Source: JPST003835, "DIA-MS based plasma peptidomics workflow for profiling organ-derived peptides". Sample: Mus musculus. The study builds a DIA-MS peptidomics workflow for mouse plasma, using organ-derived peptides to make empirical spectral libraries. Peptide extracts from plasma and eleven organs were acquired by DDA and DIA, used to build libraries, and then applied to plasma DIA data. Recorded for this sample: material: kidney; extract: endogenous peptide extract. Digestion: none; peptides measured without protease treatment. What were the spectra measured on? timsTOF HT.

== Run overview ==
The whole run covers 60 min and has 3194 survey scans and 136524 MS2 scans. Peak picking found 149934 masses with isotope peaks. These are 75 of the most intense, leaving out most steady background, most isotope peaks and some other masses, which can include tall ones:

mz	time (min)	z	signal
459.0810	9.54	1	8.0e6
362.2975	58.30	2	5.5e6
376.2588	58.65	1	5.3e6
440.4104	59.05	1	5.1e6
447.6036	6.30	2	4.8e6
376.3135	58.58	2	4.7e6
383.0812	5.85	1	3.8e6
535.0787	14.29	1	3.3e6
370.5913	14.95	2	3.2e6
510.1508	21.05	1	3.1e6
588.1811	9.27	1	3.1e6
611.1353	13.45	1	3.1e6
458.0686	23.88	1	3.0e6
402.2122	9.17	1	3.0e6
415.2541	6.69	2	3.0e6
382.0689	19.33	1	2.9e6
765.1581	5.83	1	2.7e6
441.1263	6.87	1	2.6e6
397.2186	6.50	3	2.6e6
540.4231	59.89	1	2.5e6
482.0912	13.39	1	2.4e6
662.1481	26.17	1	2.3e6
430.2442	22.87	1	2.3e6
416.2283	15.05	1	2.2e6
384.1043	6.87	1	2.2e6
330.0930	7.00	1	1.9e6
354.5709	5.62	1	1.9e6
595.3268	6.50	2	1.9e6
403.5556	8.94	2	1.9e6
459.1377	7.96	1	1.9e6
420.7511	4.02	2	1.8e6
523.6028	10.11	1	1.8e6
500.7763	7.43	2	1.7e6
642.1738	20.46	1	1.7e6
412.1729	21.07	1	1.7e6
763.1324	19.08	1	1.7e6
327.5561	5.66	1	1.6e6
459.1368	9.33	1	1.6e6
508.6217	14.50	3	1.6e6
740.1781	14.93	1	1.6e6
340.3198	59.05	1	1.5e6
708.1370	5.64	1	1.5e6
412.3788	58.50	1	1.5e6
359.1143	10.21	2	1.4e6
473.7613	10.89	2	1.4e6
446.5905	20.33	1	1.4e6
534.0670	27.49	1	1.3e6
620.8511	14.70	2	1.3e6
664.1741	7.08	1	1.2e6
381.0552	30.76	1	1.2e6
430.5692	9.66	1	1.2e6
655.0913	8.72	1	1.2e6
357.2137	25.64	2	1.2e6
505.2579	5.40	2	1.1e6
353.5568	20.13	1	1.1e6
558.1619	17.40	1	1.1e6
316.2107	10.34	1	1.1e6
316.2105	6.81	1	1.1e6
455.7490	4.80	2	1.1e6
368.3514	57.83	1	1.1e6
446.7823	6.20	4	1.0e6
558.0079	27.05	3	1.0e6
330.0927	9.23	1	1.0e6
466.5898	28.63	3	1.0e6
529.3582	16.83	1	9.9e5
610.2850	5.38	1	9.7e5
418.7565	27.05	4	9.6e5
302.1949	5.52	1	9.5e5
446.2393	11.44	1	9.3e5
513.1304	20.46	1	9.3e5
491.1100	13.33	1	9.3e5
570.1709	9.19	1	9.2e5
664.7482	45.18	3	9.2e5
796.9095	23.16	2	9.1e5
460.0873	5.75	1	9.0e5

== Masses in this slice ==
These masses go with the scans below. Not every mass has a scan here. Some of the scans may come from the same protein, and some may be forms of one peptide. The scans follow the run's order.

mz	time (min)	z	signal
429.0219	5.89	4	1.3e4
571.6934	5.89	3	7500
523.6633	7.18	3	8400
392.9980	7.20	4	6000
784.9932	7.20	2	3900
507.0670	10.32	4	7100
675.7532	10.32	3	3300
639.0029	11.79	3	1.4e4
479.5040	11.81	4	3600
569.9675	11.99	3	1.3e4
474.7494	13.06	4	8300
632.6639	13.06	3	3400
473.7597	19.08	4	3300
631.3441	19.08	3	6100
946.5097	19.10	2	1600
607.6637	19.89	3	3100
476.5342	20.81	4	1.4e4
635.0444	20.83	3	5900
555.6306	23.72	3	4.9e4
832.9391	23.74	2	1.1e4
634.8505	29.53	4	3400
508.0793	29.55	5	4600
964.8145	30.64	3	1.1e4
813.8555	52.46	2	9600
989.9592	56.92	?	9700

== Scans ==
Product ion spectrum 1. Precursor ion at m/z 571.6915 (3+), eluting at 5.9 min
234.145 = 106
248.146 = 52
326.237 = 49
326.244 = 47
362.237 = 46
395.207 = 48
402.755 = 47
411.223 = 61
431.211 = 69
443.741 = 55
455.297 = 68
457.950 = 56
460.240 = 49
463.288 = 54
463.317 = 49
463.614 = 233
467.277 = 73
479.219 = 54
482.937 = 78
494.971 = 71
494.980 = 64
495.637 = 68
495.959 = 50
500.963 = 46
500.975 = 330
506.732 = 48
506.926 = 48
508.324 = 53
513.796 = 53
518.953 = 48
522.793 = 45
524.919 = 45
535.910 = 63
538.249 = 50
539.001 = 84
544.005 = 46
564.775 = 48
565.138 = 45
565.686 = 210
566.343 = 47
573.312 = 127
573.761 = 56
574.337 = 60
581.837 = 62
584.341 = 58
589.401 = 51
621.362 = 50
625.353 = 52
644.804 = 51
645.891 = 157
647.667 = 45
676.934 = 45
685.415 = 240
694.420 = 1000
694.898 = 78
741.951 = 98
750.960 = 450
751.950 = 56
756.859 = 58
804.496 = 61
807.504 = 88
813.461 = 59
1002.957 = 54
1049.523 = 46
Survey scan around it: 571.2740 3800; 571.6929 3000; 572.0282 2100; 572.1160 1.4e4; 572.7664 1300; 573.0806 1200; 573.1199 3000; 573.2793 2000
Fragment assignments:
234.145: y2
326.244: b3
362.237: y3
402.755: y7²⁺
455.297: b8²⁺
467.277: y8²⁺
500.975: y13³⁺
565.686: p-H2O³⁺
581.837: y10²⁺
584.341: internal-PKKTE
589.401: y5
645.891: y11²⁺
685.415: y12-H2O²⁺
694.420: y12²⁺
741.951: y13-H2O²⁺
750.960: y13²⁺
804.496: y7
807.504: y14²⁺
Proposed sequence: VLLPKKTESQKVKSK (prob. 99%)

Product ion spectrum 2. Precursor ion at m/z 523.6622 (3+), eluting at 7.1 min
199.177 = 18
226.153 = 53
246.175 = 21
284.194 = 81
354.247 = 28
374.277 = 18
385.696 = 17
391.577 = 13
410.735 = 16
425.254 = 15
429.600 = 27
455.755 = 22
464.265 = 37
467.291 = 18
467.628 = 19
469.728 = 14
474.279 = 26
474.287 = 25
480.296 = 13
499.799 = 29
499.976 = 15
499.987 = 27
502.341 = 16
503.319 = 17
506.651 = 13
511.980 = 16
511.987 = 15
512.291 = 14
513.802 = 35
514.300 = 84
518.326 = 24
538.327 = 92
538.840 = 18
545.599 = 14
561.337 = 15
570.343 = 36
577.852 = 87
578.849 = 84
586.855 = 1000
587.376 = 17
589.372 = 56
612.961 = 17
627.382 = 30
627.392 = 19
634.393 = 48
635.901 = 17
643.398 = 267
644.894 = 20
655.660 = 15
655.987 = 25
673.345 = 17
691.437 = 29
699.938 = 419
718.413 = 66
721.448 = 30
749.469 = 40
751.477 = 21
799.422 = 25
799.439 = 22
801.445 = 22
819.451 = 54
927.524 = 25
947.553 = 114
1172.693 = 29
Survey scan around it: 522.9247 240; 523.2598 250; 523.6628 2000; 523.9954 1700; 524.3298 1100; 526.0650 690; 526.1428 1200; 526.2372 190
Fragment assignments:
284.194: b3
354.247: internal-PKK
374.277: y3
474.279: y8²⁺
499.987: y13³⁺
502.341: y4
538.327: y9²⁺
577.852: y10-H2O²⁺
586.855: y10²⁺
589.372: y5
634.393: y11-H2O²⁺
643.398: y11²⁺
691.437: y12-NH3²⁺
699.938: y12²⁺
718.413: y6
749.469: y13²⁺
801.445: y7-H2O
819.451: y7
947.553: y8
1172.693: y10
Proposed sequence: AVLLPKKTESQKVK (prob. 99%)

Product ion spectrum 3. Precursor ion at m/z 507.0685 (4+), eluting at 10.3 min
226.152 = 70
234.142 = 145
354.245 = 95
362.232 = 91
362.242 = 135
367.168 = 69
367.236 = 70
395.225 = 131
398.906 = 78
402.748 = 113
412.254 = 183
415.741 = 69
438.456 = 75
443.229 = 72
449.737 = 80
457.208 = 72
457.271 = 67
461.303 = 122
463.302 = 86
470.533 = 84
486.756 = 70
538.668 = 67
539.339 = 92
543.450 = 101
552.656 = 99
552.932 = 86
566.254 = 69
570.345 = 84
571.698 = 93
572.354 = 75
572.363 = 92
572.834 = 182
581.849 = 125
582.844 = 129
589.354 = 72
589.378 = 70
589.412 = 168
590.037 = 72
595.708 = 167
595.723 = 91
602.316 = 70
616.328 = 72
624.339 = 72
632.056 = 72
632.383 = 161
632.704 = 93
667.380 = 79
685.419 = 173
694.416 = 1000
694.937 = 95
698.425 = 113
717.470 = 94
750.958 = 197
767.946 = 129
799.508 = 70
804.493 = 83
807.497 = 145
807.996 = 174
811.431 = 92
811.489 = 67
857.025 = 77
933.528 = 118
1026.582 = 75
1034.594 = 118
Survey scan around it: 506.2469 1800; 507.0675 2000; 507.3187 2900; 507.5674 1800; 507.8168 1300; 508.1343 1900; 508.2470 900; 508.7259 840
Relative to scan 1, the neutral mass is about 312.19 Da heavier. Shared peaks include scan 1's y3, y5, y7, y7²⁺, y10²⁺, y12²⁺, y13²⁺ and y14²⁺.
Fragment assignments:
234.142: y2
362.242: y3
395.225: b4-NH3
402.748: y7²⁺
412.254: b4
461.303: y4
538.668: y14³⁺
571.698: y15³⁺
572.834: y10-H2O²⁺
581.849: y10²⁺
589.412: y5
685.419: y12-H2O²⁺
694.416: y12²⁺
717.470: y6
750.958: y13²⁺
804.493: y7
807.497: y14²⁺
807.996: y14²⁺ M+1
857.025: y15²⁺
933.528: y8
1034.594: y9
Proposed sequence: IQAVLLPKKTESQKVKSK (prob. 99%)

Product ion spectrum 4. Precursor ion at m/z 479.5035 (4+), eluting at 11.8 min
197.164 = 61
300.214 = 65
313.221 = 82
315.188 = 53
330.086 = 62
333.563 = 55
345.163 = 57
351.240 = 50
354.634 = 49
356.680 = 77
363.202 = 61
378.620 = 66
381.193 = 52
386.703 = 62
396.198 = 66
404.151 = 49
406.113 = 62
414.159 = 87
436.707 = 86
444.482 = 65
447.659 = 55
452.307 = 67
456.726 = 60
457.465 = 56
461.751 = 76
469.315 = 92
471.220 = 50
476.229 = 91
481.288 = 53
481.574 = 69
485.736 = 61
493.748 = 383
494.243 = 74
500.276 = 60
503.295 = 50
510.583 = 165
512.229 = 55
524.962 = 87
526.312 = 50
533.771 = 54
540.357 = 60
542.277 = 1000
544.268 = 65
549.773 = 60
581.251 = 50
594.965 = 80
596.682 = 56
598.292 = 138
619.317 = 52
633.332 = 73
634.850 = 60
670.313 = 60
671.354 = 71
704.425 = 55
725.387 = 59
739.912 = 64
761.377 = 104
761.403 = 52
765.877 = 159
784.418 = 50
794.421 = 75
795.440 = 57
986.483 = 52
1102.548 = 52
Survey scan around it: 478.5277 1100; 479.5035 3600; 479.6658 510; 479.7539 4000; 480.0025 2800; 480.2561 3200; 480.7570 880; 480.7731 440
Fragment assignments:
313.221: b3
381.193: y6²⁺
436.707: y7-NH3²⁺
469.315: internal-KLVQ
493.748: y8²⁺
503.295: y4
533.771: y9-NH3²⁺
540.357: b5
542.277: y9²⁺
598.292: y10-NH3²⁺
633.332: b11-H2O²⁺
761.377: y6
986.483: y8
Proposed sequence: AKLVQYEPPQEEKRAE (prob. 90%)

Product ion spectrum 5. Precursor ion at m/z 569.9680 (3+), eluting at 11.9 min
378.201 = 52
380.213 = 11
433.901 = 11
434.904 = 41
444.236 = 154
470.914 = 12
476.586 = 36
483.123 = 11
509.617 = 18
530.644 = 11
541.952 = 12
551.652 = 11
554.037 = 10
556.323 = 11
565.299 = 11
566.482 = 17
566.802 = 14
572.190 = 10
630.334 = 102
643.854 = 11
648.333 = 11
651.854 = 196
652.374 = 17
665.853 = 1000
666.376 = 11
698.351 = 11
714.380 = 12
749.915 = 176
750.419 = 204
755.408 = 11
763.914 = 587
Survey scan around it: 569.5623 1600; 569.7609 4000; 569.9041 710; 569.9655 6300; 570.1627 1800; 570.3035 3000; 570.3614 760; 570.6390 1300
Fragment assignments:
378.201: y3
630.334: b12²⁺
665.853: b13²⁺
714.380: b14²⁺
755.408: b15-NH3²⁺
763.914: b15²⁺
Proposed sequence: RKGNYAERVGAGAPVY (prob. 90%)

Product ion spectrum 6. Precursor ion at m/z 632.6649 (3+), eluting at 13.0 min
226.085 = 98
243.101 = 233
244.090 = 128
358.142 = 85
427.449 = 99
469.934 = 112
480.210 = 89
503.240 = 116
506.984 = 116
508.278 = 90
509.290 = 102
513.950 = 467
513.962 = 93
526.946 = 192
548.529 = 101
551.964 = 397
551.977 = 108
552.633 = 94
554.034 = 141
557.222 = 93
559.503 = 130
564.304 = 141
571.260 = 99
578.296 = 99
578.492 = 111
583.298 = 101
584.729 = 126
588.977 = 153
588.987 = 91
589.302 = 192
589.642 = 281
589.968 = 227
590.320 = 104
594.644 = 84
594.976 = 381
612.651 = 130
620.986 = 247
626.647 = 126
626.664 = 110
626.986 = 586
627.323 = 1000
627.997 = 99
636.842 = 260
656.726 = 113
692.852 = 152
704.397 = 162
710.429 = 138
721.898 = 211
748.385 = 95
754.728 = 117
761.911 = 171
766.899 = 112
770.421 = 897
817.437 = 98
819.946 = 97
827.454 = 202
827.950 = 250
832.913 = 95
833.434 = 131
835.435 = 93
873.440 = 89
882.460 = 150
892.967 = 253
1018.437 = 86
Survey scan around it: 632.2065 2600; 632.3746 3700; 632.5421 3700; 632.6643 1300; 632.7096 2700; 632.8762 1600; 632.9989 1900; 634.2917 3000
Fragment assignments:
243.101: b2
513.950: y13³⁺
551.964: y14³⁺
594.976: y15³⁺
626.664: p-H2O³⁺
626.986: p-NH3³⁺
627.323: p-NH3³⁺ M+1
636.842: y10²⁺
692.852: b12-NH3²⁺
721.898: y12²⁺
761.911: y13-NH3²⁺
770.421: y13²⁺
827.454: y14²⁺
827.950: y14²⁺ M+1
882.460: b15²⁺
Proposed sequence: [Acetyl]-AENPGLENHRIKSFKN (prob. 90%)

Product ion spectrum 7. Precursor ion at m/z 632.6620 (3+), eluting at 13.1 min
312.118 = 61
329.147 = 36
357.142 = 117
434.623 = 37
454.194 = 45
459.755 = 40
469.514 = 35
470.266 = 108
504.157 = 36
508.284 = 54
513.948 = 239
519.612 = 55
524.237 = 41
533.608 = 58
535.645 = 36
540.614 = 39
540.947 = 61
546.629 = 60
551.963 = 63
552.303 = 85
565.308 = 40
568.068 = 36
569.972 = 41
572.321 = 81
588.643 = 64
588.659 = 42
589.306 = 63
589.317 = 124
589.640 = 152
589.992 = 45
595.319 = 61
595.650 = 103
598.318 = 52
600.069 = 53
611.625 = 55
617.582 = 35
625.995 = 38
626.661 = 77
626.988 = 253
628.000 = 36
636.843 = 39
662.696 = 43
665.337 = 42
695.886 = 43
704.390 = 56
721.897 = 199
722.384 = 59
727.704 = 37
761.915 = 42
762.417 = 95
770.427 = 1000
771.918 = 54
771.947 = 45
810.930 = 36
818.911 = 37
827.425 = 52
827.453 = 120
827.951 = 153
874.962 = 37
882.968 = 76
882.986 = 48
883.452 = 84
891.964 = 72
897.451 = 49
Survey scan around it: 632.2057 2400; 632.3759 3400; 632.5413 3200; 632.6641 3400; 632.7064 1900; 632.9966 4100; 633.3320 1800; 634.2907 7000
The same precursor as scan 6 and at about the same time. The peaks in common include that scan's y10²⁺, y12²⁺, y13²⁺, y13³⁺, y14²⁺ and y14³⁺.
Fragment assignments:
329.147: a3
357.142: b3
454.194: b4
513.948: y13³⁺
551.963: y14³⁺
572.321: y9²⁺
626.661: p-H2O³⁺
626.988: p-NH3³⁺
636.843: y10²⁺
721.897: y12²⁺
761.915: y13-NH3²⁺
770.427: y13²⁺
827.453: y14²⁺
827.951: y14²⁺ M+1
882.968: y15-H2O²⁺
883.452: y15-NH3²⁺
891.964: y15²⁺
Proposed sequence: [Acetyl]-AENPGLENHRIKSFKN (prob. 90%)

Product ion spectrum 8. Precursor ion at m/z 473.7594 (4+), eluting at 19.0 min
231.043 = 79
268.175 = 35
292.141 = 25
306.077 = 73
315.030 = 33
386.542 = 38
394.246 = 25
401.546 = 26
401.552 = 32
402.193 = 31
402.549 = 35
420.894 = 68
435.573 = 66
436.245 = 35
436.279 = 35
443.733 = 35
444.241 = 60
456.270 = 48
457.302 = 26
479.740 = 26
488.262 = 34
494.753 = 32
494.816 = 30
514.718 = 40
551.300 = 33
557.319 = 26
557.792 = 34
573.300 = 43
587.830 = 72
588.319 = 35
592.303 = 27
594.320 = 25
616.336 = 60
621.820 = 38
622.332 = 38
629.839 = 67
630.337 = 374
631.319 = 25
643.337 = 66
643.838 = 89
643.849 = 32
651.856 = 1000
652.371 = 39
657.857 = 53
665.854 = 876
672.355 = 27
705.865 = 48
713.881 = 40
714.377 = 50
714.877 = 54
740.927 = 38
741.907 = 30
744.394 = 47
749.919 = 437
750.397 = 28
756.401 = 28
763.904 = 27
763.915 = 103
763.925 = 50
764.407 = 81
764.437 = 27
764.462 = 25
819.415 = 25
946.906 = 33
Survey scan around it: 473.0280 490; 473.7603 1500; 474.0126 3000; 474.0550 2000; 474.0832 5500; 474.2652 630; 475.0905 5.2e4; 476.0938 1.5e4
Relative to scan 5, this peptide measures about 184.13 Da heavier. Recurring here: scan 5's b12²⁺, b13²⁺, b14²⁺ and b15²⁺.
Fragment assignments:
268.175: b2-NH3
401.552: b11³⁺
444.241: b13³⁺
456.270: b4
488.262: b8²⁺
557.792: b10-NH3²⁺
621.820: b12-NH3²⁺
630.337: b12²⁺
665.854: b13²⁺
672.355: b6-H2O
705.865: b14-NH3²⁺
714.377: b14²⁺
714.877: b14²⁺ M+1
763.915: b15²⁺
819.415: b7
Proposed sequence: RKGNYAERVGAGAPVYLA (prob. 90%)

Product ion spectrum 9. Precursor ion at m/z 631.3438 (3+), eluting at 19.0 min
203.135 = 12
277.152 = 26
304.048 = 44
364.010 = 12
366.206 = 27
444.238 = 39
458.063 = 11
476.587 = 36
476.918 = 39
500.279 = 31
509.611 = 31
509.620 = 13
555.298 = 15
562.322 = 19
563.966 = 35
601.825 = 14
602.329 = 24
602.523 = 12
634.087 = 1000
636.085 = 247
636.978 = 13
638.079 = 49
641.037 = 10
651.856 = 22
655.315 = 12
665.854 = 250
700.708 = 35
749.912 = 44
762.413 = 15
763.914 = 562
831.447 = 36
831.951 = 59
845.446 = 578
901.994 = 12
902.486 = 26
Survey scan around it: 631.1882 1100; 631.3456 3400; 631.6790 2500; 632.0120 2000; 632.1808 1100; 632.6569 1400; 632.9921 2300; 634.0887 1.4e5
Compared with scan 5, this peptide measures about 184.13 Da heavier. The peaks in common include scan 5's b13²⁺ and b15²⁺. Shifted by that mass: that scan's y3 to 562.322 (y5 here).
Fragment assignments:
366.206: y3
562.322: y5
601.825: b11²⁺
665.854: b13²⁺
763.914: b15²⁺
845.446: b16²⁺
901.994: b17²⁺
Proposed sequence: RKGNYAERVGAGAPVYLA (prob. 90%)

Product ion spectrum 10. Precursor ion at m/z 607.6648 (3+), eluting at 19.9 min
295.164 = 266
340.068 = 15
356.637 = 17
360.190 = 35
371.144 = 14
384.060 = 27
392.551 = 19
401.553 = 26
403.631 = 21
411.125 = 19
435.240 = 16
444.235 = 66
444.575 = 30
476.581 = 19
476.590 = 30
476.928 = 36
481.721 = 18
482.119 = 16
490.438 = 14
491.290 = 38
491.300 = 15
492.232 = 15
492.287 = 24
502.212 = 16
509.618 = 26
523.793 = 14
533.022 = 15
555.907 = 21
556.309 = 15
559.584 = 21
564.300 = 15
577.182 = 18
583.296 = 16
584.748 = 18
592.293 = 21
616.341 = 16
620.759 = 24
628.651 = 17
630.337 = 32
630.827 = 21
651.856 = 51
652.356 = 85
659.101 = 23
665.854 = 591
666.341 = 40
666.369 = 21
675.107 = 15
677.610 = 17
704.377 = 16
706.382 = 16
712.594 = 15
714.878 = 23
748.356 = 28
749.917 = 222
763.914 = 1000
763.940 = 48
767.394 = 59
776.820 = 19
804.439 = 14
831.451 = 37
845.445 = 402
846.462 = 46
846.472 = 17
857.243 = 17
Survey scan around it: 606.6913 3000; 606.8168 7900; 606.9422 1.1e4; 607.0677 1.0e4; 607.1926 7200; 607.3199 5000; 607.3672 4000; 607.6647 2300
Compared with scan 8, this peptide measures about 71.04 Da lighter. Recurring here: scan 8's b12²⁺, b13²⁺ and b15²⁺.
Fragment assignments:
295.164: y2
360.190: internal-PVY
491.290: y4
630.337: b12²⁺
665.854: b13²⁺
763.914: b15²⁺
845.445: b16²⁺
846.472: y9
Proposed sequence: RKGNYAERVGAGAPVYL (prob. 90%)

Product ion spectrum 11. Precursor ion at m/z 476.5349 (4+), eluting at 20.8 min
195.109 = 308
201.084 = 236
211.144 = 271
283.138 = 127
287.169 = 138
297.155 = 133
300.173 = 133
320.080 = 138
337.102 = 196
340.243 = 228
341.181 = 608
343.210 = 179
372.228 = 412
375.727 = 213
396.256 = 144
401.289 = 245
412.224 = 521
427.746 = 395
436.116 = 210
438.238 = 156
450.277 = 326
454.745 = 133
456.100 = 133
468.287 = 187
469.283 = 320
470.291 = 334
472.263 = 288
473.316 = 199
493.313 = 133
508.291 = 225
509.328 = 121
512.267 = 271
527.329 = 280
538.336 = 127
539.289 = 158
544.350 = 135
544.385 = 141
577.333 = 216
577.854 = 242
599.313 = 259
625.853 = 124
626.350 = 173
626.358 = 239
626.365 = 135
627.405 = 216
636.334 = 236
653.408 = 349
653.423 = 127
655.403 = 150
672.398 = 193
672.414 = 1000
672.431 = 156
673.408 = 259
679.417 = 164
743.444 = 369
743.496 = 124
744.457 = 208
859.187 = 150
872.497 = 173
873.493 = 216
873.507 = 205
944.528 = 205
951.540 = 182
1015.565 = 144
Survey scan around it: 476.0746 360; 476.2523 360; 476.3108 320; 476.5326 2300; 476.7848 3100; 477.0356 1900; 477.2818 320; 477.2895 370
Fragment assignments:
341.181: internal-PTAA
372.228: y8²⁺
375.727: b8²⁺
427.746: y9-H2O²⁺
472.263: y10²⁺
473.316: y4
493.313: b5-H2O
527.329: y5-NH3
544.350: y5
577.333: y12²⁺
625.853: y13²⁺
626.350: y13²⁺ M+1
653.408: b7
672.414: y7
743.444: y8
872.497: y9
Proposed sequence: AIKPTAAPPLAEAGAAKGLR (prob. 90%)

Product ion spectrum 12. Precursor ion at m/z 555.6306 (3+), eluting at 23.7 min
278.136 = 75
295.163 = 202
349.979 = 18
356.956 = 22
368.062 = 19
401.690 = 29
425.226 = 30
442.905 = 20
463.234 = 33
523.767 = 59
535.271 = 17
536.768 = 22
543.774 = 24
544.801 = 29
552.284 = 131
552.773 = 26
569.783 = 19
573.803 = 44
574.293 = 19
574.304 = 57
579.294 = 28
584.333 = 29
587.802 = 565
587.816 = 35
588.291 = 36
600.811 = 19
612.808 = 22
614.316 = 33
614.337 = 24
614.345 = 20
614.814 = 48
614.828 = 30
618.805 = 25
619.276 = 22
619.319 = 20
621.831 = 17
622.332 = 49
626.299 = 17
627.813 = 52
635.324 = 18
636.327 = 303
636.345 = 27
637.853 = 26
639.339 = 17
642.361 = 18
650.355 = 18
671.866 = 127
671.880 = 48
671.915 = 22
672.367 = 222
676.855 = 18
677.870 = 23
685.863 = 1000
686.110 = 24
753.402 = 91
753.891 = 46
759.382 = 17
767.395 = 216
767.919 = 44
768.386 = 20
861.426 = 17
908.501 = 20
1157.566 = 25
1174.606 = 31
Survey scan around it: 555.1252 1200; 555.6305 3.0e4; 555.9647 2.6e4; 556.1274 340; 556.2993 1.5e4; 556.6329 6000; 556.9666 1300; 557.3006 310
Relative to scan 10, the neutral mass is about 156.10 Da lighter. The peaks in common include that scan's y2. Shifted by that mass, divided by the ion's charge: scan 10's b12²⁺ to 552.284 (b11²⁺ here), b13²⁺ to 587.802 (b12²⁺ here), b15²⁺ to 685.863 (b14²⁺ here), b16²⁺ to 767.395 (b15²⁺ here).
Fragment assignments:
295.163: y2
401.690: b7-NH3²⁺
463.234: b4
523.767: b10²⁺
543.774: b11-NH3²⁺
552.284: b11²⁺
579.294: b12-NH3²⁺
587.802: b12²⁺
627.813: b13-NH3²⁺
636.327: b13²⁺
676.855: b14-H2O²⁺
685.863: b14²⁺
767.395: b15²⁺
1157.566: b12-NH3
1174.606: b12
Proposed sequence: KGNYAERVGAGAPVYL (prob. 90%)

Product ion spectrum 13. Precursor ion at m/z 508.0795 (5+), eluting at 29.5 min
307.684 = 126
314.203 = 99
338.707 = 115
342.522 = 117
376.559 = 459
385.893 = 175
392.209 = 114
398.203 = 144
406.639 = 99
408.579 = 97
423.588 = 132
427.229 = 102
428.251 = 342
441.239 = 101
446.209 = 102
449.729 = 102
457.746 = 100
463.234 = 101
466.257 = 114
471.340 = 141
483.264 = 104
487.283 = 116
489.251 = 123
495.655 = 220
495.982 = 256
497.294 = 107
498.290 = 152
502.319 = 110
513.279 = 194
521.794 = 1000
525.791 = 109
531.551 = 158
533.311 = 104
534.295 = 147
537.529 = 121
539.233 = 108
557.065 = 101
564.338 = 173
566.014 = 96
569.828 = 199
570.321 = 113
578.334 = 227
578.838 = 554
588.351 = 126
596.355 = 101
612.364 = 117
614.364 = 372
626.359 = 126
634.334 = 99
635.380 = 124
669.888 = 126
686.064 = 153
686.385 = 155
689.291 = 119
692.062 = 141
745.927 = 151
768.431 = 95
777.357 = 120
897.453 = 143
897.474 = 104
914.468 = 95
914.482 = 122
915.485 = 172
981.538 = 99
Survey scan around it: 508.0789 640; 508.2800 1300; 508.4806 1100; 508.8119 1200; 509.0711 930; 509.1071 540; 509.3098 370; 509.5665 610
Fragment assignments:
307.684: b5²⁺
385.893: b9³⁺
392.209: b6-NH3²⁺
423.588: b10³⁺
428.251: internal-IGKE
446.209: internal-GKEM
457.746: b7²⁺
513.279: b8-NH3²⁺
521.794: b8²⁺
569.828: b9-NH3²⁺
578.334: b9²⁺
596.355: b5-H2O
614.364: b5
626.359: b10-NH3²⁺
669.888: b11-NH3²⁺
692.062: b17³⁺
777.357: y7
897.453: b7-NH3
914.482: b7
Proposed sequence: RTKIDWNKILSYKIGKEMQNA (prob. 90%)

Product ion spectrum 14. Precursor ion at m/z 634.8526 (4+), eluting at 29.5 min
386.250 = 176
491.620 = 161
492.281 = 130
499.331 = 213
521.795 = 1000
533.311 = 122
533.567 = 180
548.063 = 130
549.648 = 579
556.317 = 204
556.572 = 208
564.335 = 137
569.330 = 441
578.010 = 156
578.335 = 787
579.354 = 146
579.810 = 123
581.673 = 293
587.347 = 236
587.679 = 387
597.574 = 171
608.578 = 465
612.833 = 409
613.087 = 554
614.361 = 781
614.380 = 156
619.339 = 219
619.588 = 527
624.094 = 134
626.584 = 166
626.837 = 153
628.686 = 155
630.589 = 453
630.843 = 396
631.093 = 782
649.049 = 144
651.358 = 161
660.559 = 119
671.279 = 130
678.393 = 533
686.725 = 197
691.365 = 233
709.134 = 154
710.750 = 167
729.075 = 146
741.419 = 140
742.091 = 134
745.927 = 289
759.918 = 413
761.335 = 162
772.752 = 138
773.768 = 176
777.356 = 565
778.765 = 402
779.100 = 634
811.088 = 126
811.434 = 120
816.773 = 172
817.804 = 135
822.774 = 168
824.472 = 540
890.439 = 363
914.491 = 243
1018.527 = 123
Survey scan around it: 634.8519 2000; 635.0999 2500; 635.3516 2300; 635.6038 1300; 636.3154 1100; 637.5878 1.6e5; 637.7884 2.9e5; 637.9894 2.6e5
The same neutral mass as scan 13, at another charge and at about the same time. Recurring here: that scan's b5, b7, b8²⁺, b9²⁺ and y7.
Fragment assignments:
386.250: b3
492.281: internal-LSYK
499.331: b4
521.795: b8²⁺
549.648: b13³⁺
569.330: b9-H2O²⁺
578.335: b9²⁺
587.347: b14³⁺
587.679: b14³⁺ M+1
614.361: b5
630.589: p-NH3⁴⁺
630.843: p-NH3⁴⁺ M+1
631.093: p-NH3⁴⁺ M+2
649.049: b16³⁺
678.393: b11²⁺
691.365: y12²⁺
759.918: b12²⁺
777.356: y7
890.439: y8
914.491: b7
1018.527: y9
Proposed sequence: RTKIDWNKILSYKIGKEMQNA (prob. 99%)

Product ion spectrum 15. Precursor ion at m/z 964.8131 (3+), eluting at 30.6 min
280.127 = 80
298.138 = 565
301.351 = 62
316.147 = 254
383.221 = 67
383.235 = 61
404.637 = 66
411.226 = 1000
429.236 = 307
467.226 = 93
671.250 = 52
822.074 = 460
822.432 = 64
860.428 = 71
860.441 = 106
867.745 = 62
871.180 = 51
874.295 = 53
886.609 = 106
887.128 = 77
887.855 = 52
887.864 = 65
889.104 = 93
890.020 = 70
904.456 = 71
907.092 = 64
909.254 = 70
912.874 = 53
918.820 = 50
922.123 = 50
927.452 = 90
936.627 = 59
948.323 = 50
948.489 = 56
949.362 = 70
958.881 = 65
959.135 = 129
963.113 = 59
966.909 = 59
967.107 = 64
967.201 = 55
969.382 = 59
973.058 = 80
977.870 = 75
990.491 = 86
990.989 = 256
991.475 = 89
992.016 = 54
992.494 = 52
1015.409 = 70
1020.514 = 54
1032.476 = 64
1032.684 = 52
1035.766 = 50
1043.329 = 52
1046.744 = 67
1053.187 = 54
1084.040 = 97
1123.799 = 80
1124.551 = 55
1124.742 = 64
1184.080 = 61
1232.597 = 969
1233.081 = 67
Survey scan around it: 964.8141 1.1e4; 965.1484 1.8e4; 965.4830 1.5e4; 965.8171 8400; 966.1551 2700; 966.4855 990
Fragment assignments: no ion series assigned
Proposed sequence: none found

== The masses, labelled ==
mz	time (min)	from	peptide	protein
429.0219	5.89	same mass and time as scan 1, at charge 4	VLLPKKTESQKVKSK	H2aj
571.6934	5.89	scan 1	VLLPKKTESQKVKSK	H2aj
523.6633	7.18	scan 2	AVLLPKKTESQKVK	H2aj
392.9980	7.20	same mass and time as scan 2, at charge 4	AVLLPKKTESQKVK	H2aj
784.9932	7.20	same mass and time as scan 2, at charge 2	AVLLPKKTESQKVK	H2aj
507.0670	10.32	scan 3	IQAVLLPKKTESQKVKSK	H2aj
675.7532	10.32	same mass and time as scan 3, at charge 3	IQAVLLPKKTESQKVKSK	H2aj
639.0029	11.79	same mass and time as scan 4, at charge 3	AKLVQYEPPQEEKRAE	Mycbp
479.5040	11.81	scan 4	AKLVQYEPPQEEKRAE	Mycbp
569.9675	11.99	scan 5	RKGNYAERVGAGAPVY	H2aj (or a close relative)
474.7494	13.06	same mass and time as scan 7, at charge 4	[Acetyl]-AENPGLENHRIKSFKN	Kpna3
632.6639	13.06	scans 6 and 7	[Acetyl]-AENPGLENHRIKSFKN	Kpna3
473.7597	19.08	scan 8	RKGNYAERVGAGAPVYLA	H2aj
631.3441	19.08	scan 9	RKGNYAERVGAGAPVYLA	H2aj
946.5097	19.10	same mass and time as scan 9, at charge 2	RKGNYAERVGAGAPVYLA	H2aj
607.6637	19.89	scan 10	RKGNYAERVGAGAPVYL	H2aj
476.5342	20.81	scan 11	AIKPTAAPPLAEAGAAKGLR	Dlst
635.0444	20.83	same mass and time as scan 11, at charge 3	AIKPTAAPPLAEAGAAKGLR	Dlst
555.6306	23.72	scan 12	KGNYAERVGAGAPVYL	H2aj
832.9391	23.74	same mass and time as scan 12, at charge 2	KGNYAERVGAGAPVYL	H2aj
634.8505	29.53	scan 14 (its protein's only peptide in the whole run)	RTKIDWNKILSYKIGKEMQNA	Capza1 (or a close relative) (rests on one peptide)
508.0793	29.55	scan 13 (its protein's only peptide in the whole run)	RTKIDWNKILSYKIGKEMQNA	Capza1 (or a close relative) (rests on one peptide)
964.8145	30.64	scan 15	not assigned	-
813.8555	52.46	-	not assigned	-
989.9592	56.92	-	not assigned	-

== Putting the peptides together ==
- Scans 1, 2, 3, 5, 8, 9, 10 and 12: 7 peptides of Histone H2A.J (H2aj, Q8R1M2). These scans cover residues 36-53 and 112-129 of its 129 residues. 1 of the peptides could also come from a close relative.